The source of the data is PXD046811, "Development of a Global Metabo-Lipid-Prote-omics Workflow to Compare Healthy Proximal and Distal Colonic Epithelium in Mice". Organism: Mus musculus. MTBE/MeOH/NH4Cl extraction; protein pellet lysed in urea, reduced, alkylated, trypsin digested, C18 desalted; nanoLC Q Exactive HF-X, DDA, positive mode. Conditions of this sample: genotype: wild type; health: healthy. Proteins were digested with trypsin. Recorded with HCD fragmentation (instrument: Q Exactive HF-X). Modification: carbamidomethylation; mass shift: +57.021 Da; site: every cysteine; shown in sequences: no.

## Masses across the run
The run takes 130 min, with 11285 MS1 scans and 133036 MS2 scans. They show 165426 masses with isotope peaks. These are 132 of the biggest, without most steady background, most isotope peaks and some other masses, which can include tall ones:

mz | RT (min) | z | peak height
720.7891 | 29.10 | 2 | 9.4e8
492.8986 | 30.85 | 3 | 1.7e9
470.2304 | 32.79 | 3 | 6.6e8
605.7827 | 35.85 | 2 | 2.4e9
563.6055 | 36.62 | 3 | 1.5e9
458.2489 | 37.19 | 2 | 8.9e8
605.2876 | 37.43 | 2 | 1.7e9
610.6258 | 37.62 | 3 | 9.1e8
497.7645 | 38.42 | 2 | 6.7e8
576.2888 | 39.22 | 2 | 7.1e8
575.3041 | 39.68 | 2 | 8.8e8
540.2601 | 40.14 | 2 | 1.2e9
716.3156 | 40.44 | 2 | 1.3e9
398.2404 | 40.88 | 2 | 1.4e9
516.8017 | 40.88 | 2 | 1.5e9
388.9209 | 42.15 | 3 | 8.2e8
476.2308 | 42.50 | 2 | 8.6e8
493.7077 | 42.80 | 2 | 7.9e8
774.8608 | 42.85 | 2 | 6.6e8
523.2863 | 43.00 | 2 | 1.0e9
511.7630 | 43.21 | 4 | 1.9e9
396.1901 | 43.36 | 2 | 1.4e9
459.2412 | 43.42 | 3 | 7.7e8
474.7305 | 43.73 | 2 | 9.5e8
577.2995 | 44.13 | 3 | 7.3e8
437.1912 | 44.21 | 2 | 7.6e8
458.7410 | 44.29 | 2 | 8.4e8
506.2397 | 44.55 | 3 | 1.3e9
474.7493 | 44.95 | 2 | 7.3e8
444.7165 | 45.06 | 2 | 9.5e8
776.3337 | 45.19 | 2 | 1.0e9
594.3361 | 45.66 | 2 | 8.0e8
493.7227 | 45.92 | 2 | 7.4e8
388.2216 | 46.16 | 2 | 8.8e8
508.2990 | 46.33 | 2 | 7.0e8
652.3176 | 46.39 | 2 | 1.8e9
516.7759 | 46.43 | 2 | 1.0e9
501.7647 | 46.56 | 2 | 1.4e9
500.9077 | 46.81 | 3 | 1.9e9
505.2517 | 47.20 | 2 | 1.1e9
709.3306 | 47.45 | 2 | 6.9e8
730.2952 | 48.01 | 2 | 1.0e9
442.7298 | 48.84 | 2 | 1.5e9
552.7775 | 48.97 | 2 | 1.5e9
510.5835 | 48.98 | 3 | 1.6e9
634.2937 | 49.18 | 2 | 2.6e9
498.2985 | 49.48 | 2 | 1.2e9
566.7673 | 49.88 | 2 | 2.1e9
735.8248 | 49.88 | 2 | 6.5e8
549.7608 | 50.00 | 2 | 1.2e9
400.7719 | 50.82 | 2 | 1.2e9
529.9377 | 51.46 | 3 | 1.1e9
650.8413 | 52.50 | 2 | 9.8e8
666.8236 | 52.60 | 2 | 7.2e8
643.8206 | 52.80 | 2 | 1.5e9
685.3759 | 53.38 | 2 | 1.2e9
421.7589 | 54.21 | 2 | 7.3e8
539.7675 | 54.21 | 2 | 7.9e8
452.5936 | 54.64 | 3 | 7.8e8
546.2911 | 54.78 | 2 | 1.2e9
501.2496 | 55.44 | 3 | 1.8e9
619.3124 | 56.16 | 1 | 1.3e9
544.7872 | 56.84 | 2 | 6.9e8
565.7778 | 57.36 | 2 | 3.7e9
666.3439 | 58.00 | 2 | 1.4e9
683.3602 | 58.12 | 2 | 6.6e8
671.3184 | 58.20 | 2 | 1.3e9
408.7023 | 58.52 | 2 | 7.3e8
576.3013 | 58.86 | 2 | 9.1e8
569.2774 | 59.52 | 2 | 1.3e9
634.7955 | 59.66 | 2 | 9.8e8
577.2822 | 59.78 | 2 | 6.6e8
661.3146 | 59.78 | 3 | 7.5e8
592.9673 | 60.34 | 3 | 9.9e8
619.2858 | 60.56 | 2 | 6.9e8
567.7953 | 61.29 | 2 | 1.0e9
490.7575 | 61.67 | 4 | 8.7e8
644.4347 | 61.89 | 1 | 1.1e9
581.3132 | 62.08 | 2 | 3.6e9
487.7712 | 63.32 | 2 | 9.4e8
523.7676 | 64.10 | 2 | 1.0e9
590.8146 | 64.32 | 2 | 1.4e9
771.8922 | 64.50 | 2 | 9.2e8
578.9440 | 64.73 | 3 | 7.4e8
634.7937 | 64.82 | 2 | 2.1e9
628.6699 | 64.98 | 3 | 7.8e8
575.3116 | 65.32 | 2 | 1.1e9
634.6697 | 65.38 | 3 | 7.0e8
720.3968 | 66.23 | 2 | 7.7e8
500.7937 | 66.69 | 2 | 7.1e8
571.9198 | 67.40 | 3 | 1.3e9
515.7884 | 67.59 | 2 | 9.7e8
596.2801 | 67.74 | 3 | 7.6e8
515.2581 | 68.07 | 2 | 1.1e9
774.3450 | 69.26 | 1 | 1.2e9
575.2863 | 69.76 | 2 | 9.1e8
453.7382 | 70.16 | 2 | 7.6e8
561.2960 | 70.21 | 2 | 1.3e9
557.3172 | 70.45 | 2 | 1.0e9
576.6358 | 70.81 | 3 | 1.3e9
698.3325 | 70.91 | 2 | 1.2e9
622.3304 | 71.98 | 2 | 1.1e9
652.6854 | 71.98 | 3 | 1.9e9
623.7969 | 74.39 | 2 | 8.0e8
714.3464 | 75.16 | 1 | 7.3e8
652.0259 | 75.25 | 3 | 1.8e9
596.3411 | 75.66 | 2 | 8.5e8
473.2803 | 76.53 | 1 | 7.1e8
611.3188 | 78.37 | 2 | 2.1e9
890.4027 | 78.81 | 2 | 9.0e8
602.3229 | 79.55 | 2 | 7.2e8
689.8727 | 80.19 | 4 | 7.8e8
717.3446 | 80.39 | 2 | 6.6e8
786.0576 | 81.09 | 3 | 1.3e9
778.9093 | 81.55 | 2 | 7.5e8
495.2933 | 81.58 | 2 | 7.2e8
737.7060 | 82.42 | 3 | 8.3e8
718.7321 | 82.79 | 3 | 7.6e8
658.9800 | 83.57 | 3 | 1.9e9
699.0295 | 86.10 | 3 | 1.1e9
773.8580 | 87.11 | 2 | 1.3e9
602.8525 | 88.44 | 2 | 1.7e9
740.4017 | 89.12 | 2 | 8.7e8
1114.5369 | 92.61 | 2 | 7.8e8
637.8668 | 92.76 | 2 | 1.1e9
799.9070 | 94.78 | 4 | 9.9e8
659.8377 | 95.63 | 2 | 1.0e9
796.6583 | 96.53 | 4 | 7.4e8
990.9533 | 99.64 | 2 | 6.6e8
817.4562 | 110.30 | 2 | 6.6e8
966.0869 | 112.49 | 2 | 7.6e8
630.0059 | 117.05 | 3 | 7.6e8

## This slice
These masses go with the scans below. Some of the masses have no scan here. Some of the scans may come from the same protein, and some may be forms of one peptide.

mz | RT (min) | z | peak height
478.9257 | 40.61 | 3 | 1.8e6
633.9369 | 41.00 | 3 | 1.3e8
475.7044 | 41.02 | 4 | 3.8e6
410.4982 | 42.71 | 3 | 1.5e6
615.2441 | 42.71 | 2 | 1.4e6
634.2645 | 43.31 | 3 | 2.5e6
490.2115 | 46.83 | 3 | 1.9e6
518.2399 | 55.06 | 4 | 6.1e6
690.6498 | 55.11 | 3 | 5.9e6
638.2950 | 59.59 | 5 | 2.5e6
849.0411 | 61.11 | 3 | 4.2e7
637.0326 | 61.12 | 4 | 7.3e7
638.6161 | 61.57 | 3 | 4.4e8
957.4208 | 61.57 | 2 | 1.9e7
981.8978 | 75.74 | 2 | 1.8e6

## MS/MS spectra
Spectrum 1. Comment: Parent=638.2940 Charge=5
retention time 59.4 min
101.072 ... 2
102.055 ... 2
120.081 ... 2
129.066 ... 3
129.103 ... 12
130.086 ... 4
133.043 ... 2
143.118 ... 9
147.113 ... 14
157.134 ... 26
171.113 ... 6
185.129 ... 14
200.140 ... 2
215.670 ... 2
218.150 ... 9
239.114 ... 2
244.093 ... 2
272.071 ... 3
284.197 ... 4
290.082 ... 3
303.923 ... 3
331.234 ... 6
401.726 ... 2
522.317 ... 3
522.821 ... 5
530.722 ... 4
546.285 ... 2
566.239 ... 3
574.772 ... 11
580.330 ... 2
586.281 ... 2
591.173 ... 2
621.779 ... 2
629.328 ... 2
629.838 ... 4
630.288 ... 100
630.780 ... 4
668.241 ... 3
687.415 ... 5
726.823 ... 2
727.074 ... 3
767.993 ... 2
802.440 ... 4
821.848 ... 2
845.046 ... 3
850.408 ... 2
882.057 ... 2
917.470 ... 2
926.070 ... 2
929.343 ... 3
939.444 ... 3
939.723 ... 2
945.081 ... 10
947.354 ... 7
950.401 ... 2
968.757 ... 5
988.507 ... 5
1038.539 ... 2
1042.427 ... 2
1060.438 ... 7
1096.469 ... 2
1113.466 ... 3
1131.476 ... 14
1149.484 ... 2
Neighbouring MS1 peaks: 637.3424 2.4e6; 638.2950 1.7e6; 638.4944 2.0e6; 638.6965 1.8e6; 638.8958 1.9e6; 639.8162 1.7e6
Best hit: AIVAGDQNVEYKGTVWHKDCFTCSNCK
Match confidence: fairly high, 90%
Labelled peaks: 157.134 a2, 185.129 b2, 147.113 y1, 129.103 y1-H2O, 945.081 y23³⁺, 968.757 y24³⁺, 284.197 b3, 130.086 y1-NH3, 845.046 y20³⁺, 101.072 imm Q, 950.401 y15²⁺, 926.070 y22³⁺, 120.081 imm F, 133.043 imm C(cam), 102.055 imm E, 244.093 int. AGD

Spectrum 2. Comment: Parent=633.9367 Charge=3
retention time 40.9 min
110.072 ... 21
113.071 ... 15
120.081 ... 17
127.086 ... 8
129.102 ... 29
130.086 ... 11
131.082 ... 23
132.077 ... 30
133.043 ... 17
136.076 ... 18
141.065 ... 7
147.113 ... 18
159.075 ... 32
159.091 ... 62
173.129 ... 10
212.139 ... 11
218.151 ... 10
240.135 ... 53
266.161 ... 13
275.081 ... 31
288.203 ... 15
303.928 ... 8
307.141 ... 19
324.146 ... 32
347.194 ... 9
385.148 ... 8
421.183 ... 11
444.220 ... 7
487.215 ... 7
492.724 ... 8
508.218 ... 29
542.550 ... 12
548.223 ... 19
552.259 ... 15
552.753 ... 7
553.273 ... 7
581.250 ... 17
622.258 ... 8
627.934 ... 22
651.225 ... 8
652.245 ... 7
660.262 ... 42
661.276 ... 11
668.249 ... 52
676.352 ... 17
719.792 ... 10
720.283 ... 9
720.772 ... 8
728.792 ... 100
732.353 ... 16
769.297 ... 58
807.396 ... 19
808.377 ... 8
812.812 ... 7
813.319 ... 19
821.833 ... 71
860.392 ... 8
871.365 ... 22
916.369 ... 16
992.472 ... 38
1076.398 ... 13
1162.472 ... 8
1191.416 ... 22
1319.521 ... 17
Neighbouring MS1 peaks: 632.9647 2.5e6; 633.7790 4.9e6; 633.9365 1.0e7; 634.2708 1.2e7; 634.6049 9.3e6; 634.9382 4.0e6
Best hit: GTVWHKDCFTCSNCK
Match confidence: high, 99%
Labelled peaks: 728.792 y11²⁺, 821.833 y12²⁺, 159.091 imm W, 769.297 y6, 240.135 b3-H2O, 668.249 y5, 660.262 y10²⁺, 159.075 b2, 324.146 int. WH, 129.102 y1-H2O, 508.218 y4, 131.082 a2, 871.365 y13²⁺, 627.934 precursor-H2O³⁺, 1191.416 y9, 110.072 imm H, 307.141 y2, 813.319 y12-NH3²⁺, 548.223 y12³⁺, 147.113 y1, 1319.521 y10, 581.250 y13³⁺, 133.043 imm C(cam), 120.081 imm F, 916.369 y7, 266.161 int. HK, 1076.398 y8, 421.183 y3, 130.086 y1-NH3, 719.792 y11-H2O²⁺, 720.283 y11-NH3²⁺, 651.225 y5-NH3, 492.724 b8²⁺, 385.148 y6²⁺, 141.065 b2-H2O, 444.220 b4
Probably mixed in: NCGQMSEIEAK [z=2] - 218.151 y2, 275.081 b2, 347.194 y3, 676.352 y6, 807.396 y7, 992.472 y9

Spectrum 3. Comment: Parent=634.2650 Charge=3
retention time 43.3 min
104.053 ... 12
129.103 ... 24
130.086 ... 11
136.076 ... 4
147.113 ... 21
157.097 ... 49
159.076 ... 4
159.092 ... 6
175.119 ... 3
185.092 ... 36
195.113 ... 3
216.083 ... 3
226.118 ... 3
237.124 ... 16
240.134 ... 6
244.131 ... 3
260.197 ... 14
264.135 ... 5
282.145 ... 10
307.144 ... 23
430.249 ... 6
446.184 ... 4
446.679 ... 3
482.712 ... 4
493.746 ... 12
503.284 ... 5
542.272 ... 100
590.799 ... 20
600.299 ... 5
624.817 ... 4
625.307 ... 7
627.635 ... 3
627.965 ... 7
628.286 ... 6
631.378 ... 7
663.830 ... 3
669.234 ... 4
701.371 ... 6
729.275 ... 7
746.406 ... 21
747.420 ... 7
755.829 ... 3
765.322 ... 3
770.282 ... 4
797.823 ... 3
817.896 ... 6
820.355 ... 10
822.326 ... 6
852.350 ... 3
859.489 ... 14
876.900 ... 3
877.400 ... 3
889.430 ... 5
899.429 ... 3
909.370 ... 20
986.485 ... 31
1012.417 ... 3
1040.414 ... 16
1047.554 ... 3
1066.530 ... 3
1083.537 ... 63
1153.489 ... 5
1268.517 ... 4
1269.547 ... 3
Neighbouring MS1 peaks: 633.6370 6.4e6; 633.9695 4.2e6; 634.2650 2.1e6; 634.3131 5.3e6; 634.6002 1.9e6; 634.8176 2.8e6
Against scan 2, this peptide measures about 0.98 Da heavier. Shared peaks include scan 2's b2, y1 and y2. Shifted by that mass, divided by the ion's charge: that scan's y5 to 669.234, y6 to 770.282, y12²⁺ to 822.326.
Best hit: GTVWHKDCFTCSN[Deamidated]CK
Match confidence: fairly high, 90%
Labelled peaks: 129.103 y1-H2O, 307.144 y2, 147.113 y1, 130.086 y1-NH3, 240.134 b3-H2O, 822.326 y12²⁺, 159.092 imm W, 770.282 y6, 669.234 y5, 159.076 b2, 797.823 b13²⁺

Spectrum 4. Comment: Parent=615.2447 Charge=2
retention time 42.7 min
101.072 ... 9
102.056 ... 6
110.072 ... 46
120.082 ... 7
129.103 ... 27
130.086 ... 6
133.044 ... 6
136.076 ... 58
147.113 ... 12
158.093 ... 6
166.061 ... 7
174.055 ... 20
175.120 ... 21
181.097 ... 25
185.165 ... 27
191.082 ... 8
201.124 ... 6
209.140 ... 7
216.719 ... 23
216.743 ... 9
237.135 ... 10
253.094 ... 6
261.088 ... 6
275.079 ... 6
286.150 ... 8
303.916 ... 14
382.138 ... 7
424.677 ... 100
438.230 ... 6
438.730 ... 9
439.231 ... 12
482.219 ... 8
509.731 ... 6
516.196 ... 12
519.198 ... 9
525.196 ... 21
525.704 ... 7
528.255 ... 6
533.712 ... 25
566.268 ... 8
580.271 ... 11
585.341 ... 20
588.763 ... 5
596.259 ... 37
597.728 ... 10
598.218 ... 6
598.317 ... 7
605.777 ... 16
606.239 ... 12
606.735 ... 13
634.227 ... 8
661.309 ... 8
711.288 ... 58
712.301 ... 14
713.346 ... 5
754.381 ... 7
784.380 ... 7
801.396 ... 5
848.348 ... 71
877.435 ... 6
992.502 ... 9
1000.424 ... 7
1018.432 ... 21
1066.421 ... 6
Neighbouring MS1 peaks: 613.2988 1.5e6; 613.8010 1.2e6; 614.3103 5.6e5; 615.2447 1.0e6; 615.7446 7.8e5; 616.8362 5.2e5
Best hit: YW[Dioxidation]HDNCFR
Match confidence: fairly high, 90%
Labelled peaks: 424.677 y6²⁺, 848.348 y6, 136.076 imm Y, 711.288 y5, 110.072 imm H, 596.259 y4, 533.712 y7²⁺, 525.196 y7-NH3²⁺, 175.120 y1, 606.735 precursor-NH3²⁺, 606.239 precursor-H2O²⁺, 519.198 b3, 482.219 y3, 634.227 b4, 382.138 b2, 120.082 imm F, 158.093 y1-NH3, 133.044 imm C(cam), 253.094 int. HD, 1066.421 y7, 275.079 int. NC

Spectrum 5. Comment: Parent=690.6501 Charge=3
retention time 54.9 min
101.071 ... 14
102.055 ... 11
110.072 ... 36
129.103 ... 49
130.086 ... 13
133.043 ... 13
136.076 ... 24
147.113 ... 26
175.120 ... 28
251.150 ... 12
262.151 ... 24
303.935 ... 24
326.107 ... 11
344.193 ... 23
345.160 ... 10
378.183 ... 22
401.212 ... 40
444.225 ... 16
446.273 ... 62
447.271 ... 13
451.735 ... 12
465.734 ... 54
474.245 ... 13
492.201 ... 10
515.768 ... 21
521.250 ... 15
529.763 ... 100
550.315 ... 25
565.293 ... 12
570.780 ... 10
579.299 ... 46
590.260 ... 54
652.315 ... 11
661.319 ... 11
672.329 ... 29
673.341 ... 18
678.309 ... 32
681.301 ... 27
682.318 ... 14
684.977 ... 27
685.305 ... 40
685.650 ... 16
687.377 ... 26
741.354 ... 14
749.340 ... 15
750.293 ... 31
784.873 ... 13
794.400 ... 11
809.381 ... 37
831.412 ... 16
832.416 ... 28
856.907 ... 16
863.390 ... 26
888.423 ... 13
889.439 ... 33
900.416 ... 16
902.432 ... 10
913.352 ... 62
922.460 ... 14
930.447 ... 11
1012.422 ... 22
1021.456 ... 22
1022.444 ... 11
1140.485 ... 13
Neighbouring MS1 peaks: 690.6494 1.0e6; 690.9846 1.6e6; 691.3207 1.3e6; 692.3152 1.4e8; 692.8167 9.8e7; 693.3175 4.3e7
Best hit: RFVFHNEQVYCPDCAK
Match confidence: high, 99%
Labelled peaks: 529.763 b8²⁺, 913.352 y7, 465.734 b7²⁺, 590.260 y5, 129.103 y1-H2O, 579.299 b9²⁺, 401.212 b6²⁺, 685.305 precursor-NH3³⁺ iso1, 110.072 imm H, 750.293 y6, 684.977 precursor-NH3³⁺, 687.377 b5, 147.113 y1, 550.315 b4, 136.076 imm Y, 344.193 b5²⁺, 378.183 y3, 1012.422 y8, 521.250 b8-NH3²⁺, 101.071 imm Q, 130.086 y1-NH3, 133.043 imm C(cam), 1140.485 y9, 652.315 b10-NH3²⁺, 102.055 imm E, 930.447 b7, 570.780 b9-NH3²⁺

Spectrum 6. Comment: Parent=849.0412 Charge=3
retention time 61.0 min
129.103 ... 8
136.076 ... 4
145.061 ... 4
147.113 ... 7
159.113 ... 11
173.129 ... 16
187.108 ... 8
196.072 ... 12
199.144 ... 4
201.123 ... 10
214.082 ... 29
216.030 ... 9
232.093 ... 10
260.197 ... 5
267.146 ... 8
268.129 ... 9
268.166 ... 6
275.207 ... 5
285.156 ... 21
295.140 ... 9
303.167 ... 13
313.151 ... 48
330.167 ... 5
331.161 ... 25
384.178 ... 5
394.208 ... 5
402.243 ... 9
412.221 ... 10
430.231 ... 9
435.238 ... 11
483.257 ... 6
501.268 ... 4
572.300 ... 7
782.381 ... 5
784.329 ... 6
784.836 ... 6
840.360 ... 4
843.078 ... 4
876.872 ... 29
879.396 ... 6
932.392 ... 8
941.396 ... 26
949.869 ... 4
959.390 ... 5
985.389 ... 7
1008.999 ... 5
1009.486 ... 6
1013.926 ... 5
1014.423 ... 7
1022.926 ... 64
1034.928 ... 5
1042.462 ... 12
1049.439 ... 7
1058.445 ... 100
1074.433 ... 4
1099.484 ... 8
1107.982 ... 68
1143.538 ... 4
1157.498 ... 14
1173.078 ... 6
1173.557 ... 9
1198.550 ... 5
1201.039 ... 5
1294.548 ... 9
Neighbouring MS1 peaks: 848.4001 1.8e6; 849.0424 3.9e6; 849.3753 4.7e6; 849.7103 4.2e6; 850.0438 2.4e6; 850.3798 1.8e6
Best hit: GSSVVAYEGQSWHDYCFHCKK
Match confidence: high, 99%
Labelled peaks: 1058.445 y16²⁺, 1107.982 y17²⁺, 1022.926 y15²⁺, 313.151 b4-H2O, 214.082 b3-H2O, 876.872 y13²⁺, 941.396 y14²⁺, 331.161 b4, 1157.498 y8, 303.167 a4, 1042.462 y7, 159.113 int. SV-CO, 435.238 y3, 412.221 b5-H2O, 232.093 b3, 1294.548 y9, 430.231 b5, 932.392 y14-H2O²⁺, 129.103 y1-H2O, 187.108 int. SV, 1049.439 y16-H2O²⁺, 147.113 y1, 572.300 y4, 1014.423 y15-NH3²⁺, 879.396 y6, 784.836 y11²⁺ iso1, 483.257 b6-H2O, 784.329 y11²⁺, 1201.039 y19²⁺, 275.207 y2, 1013.926 y15-H2O²⁺, 501.268 b6, 199.144 int. VV, 145.061 b2, 136.076 imm Y

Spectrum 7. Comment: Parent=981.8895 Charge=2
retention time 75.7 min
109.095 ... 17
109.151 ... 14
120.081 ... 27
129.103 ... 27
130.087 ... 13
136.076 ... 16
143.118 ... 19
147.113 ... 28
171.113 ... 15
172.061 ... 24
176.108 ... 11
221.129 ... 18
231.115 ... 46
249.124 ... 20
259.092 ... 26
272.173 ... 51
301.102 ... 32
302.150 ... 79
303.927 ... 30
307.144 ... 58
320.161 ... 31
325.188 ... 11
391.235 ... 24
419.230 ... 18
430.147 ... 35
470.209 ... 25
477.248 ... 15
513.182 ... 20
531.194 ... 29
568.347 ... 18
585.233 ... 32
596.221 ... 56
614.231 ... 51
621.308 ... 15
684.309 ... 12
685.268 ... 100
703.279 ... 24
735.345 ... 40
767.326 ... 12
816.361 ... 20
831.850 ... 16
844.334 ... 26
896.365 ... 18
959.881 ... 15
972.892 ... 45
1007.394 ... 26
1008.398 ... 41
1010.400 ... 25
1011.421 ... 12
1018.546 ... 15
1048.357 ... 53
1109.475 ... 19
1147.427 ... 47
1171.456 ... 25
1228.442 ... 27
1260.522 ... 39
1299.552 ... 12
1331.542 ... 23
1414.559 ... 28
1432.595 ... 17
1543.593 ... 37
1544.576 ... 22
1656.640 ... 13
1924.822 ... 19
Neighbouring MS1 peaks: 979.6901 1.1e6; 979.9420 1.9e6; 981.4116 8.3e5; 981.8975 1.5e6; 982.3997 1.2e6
Best hit: FTAMDDQYFCVDCYK
Match confidence: high, 98%
Labelled peaks: 302.150 b3-H2O, 231.115 b2-H2O, 972.892 precursor-H2O²⁺, 585.233 y4, 320.161 b3, 147.113 y1, 120.081 imm F, 129.103 y1-H2O, 844.334 y6, 470.209 y3, 249.124 b2, 221.129 a2, 136.076 imm Y, 130.087 y1-NH3, 684.309 y5

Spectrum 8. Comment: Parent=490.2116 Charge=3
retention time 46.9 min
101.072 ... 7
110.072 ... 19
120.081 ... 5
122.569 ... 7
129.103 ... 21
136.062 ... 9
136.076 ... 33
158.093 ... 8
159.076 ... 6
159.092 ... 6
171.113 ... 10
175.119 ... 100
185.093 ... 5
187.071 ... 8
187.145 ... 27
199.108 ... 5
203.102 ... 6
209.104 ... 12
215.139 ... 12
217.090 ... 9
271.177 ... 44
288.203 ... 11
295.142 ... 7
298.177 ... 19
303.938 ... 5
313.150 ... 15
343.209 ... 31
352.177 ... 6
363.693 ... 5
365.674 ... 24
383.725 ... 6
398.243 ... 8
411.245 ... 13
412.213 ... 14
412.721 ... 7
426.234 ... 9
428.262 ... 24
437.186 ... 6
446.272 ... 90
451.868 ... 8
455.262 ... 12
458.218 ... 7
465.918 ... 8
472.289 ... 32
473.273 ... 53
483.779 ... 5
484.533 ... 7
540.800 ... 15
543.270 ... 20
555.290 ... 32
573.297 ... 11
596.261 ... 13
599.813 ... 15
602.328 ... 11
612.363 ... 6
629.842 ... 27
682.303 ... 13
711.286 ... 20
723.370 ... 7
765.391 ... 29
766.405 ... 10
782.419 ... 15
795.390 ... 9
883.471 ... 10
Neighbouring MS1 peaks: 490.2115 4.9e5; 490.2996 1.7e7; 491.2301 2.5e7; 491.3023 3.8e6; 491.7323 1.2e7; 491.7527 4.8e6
Best hit: N[Deamidated]RYWHDNCFR
Match confidence: low, 45%
Labelled peaks: 175.119 y1, 136.076 imm Y, 711.286 y5, 110.072 imm H, 596.261 y4, 158.093 y1-NH3, 451.868 y9³⁺, 484.533 precursor-NH3³⁺, 159.092 imm W, 437.186 b6²⁺, 120.081 imm F

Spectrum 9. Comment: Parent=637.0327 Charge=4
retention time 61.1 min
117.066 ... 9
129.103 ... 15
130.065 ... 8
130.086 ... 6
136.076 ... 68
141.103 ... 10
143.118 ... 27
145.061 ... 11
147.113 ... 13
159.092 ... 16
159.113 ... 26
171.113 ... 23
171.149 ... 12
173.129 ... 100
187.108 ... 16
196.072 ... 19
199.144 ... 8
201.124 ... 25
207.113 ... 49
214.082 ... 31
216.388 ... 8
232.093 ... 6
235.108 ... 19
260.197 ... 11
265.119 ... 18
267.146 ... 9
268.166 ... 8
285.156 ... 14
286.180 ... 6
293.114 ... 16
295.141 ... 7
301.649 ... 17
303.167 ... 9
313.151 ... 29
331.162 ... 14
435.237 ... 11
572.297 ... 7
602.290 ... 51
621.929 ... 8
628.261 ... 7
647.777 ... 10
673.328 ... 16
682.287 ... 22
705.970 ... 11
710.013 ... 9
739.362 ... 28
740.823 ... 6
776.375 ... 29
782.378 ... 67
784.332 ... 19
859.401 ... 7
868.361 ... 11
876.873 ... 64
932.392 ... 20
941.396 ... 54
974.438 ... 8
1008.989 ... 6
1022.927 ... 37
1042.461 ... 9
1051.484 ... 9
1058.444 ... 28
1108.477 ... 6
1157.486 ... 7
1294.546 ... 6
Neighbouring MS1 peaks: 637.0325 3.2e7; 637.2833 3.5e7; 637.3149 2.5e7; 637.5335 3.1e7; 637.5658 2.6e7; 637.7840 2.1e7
Same neutral mass as scan 6, in a different charge state and at about the same time. The peaks in common include that scan's y7, y8, y9, y11²⁺, y13²⁺, y14²⁺, y15²⁺ and y16²⁺.
Best hit: GSSVVAYEGQSWHDYCFHCKK
Match confidence: high, 99%
Labelled peaks: 136.076 imm Y, 876.873 y13²⁺, 941.396 y14²⁺, 207.113 int. AY-CO, 1022.927 y15²⁺, 214.082 b3-H2O, 313.151 b4-H2O, 1058.444 y16²⁺, 143.118 int. VA-CO, 159.113 int. SV-CO, 171.113 int. VA, 682.287 y15³⁺, 932.392 y14-H2O²⁺, 784.332 y11²⁺, 235.108 int. AY, 265.119 int. YE-CO, 159.092 imm W, 187.108 int. SV, 293.114 int. YE, 129.103 y1-H2O, 331.162 b4, 147.113 y1, 171.149 int. VV-CO, 435.237 y3, 705.970 y16³⁺, 868.361 y13-NH3²⁺, 145.061 b2, 647.777 y9²⁺, 117.066 a2, 1042.461 y7, 303.167 a4, 199.144 int. VV, 1157.486 y8, 572.297 y4, 740.823 y10²⁺, 232.093 b3, 1294.546 y9, 130.086 y1-NH3

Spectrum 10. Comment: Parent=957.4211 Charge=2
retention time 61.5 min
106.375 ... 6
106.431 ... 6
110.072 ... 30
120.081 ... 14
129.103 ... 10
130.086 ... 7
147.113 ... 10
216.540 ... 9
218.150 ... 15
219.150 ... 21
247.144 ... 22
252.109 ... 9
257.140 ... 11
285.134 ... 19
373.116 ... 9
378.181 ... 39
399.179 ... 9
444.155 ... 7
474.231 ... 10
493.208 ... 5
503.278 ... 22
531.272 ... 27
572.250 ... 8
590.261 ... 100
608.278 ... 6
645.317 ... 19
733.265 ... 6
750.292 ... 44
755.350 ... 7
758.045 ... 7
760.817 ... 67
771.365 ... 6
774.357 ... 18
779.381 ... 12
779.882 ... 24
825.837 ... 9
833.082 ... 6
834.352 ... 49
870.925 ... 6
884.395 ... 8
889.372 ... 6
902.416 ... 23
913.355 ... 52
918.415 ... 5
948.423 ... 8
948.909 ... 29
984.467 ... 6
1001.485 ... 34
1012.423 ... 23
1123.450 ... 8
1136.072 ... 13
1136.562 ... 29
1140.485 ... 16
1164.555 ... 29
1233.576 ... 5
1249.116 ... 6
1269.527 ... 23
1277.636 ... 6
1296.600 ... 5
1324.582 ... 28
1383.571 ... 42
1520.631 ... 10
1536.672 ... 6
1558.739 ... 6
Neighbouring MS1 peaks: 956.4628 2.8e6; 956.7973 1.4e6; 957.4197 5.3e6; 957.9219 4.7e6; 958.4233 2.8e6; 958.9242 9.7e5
Compared with scan 5, this peptide measures about 156.10 Da lighter. Recurring here: that scan's y1, y3, y5, y6, y7, y8 and y9. Shifted by that mass: scan 5's b5 to 531.272 (b4 here), b7 to 774.357 (b6 here).
Best hit: FVFHNEQVYCPDCAK
Match confidence: high, 99%
Labelled peaks: 590.261 y5, 760.817 y12²⁺, 913.355 y7, 834.352 y13²⁺, 750.292 y6, 1383.571 y11, 378.181 y3, 1001.485 b8, 110.072 imm H, 948.909 precursor-NH3²⁺, 1164.555 b9, 1324.582 b10, 531.272 b4, 902.416 b7, 1269.527 y10, 1012.423 y8, 247.144 b2, 503.278 a4, 219.150 a2, 285.134 int. FH, 645.317 b5, 774.357 b6, 1140.485 y9, 218.150 y2, 120.081 imm F, 257.140 int. FH-CO, 1520.631 y12, 129.103 y1-H2O, 147.113 y1, 252.109 int. HN, 825.837 y13-NH3²⁺, 399.179 int. FHN, 373.116 int. CPD, 948.423 precursor-H2O²⁺, 572.250 y5-H2O, 1123.450 y9-NH3, 444.155 int. PDCA, 130.086 y1-NH3, 1536.672 b12, 733.265 y6-NH3, 984.467 b8-NH3, 493.208 y4

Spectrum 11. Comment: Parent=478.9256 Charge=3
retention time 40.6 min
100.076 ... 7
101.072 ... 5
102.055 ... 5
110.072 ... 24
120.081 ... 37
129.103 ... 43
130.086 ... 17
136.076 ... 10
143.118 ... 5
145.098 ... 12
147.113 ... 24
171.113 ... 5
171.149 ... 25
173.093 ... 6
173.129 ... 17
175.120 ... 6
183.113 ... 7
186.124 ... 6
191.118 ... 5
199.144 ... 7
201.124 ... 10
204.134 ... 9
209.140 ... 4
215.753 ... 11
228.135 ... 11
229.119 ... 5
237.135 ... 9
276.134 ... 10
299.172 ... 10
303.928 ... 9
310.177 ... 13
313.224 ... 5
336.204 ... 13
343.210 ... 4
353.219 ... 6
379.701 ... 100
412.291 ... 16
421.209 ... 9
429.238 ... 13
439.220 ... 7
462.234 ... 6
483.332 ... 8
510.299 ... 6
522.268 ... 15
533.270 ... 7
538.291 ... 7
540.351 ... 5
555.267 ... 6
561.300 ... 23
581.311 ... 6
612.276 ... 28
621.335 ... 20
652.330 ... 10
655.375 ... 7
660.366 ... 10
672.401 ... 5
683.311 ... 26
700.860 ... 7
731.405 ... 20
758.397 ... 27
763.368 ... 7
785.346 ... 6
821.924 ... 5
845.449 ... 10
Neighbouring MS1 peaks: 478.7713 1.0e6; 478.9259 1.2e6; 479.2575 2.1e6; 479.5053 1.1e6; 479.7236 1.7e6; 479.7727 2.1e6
Best hit: KAIVAGDQNVEYK
Match confidence: high, 99%
Labelled peaks: 129.103 y1-H2O, 147.113 y1, 130.086 y1-NH3, 412.291 b4, 310.177 y2, 136.076 imm Y, 652.330 y5, 421.209 y3-H2O, 483.332 b5, 538.291 y4, 655.375 b7, 763.368 y6-NH3, 439.220 y3, 183.113 b2-NH3, 101.072 imm Q, 313.224 b3, 540.351 b6, 102.055 imm E

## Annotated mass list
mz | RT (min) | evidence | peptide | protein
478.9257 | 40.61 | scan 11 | KAIVAGDQNVEYK | Fhl1
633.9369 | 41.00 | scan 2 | GTVWHKDCFTCSNCK | Fhl1
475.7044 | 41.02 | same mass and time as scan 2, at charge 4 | GTVWHKDCFTCSNCK | Fhl1
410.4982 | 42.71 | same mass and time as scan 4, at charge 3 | YW[Dioxidation]HDNCFR | Fhl1
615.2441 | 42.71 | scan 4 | YW[Dioxidation]HDNCFR | Fhl1
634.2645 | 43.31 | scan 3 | GTVWHKDCFTCSN[Deamidated]CK | Fhl1
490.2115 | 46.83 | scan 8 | N[Deamidated]RYWHDNCFR (only a guess) | Fhl1, if the peptide is right
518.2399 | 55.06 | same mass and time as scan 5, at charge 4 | RFVFHNEQVYCPDCAK | Fhl1
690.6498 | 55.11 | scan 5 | RFVFHNEQVYCPDCAK | Fhl1
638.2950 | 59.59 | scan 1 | AIVAGDQNVEYKGTVWHKDCFTCSNCK | Fhl1
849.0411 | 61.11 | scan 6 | GSSVVAYEGQSWHDYCFHCKK | Fhl1
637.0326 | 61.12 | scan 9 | GSSVVAYEGQSWHDYCFHCKK | Fhl1
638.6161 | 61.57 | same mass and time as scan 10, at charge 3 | FVFHNEQVYCPDCAK | Fhl1
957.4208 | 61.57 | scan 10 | FVFHNEQVYCPDCAK | Fhl1
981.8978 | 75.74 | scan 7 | FTAMDDQYFCVDCYK | a variant or close relative of Fhl1

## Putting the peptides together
- Scans 1, 2, 3, 4, 5, 6, 7, 9, 10 and 11: 8 peptides of Four and a half LIM domains protein 1 (Fhl1, P97447) or of its close relatives. Scan 8 may belong here too.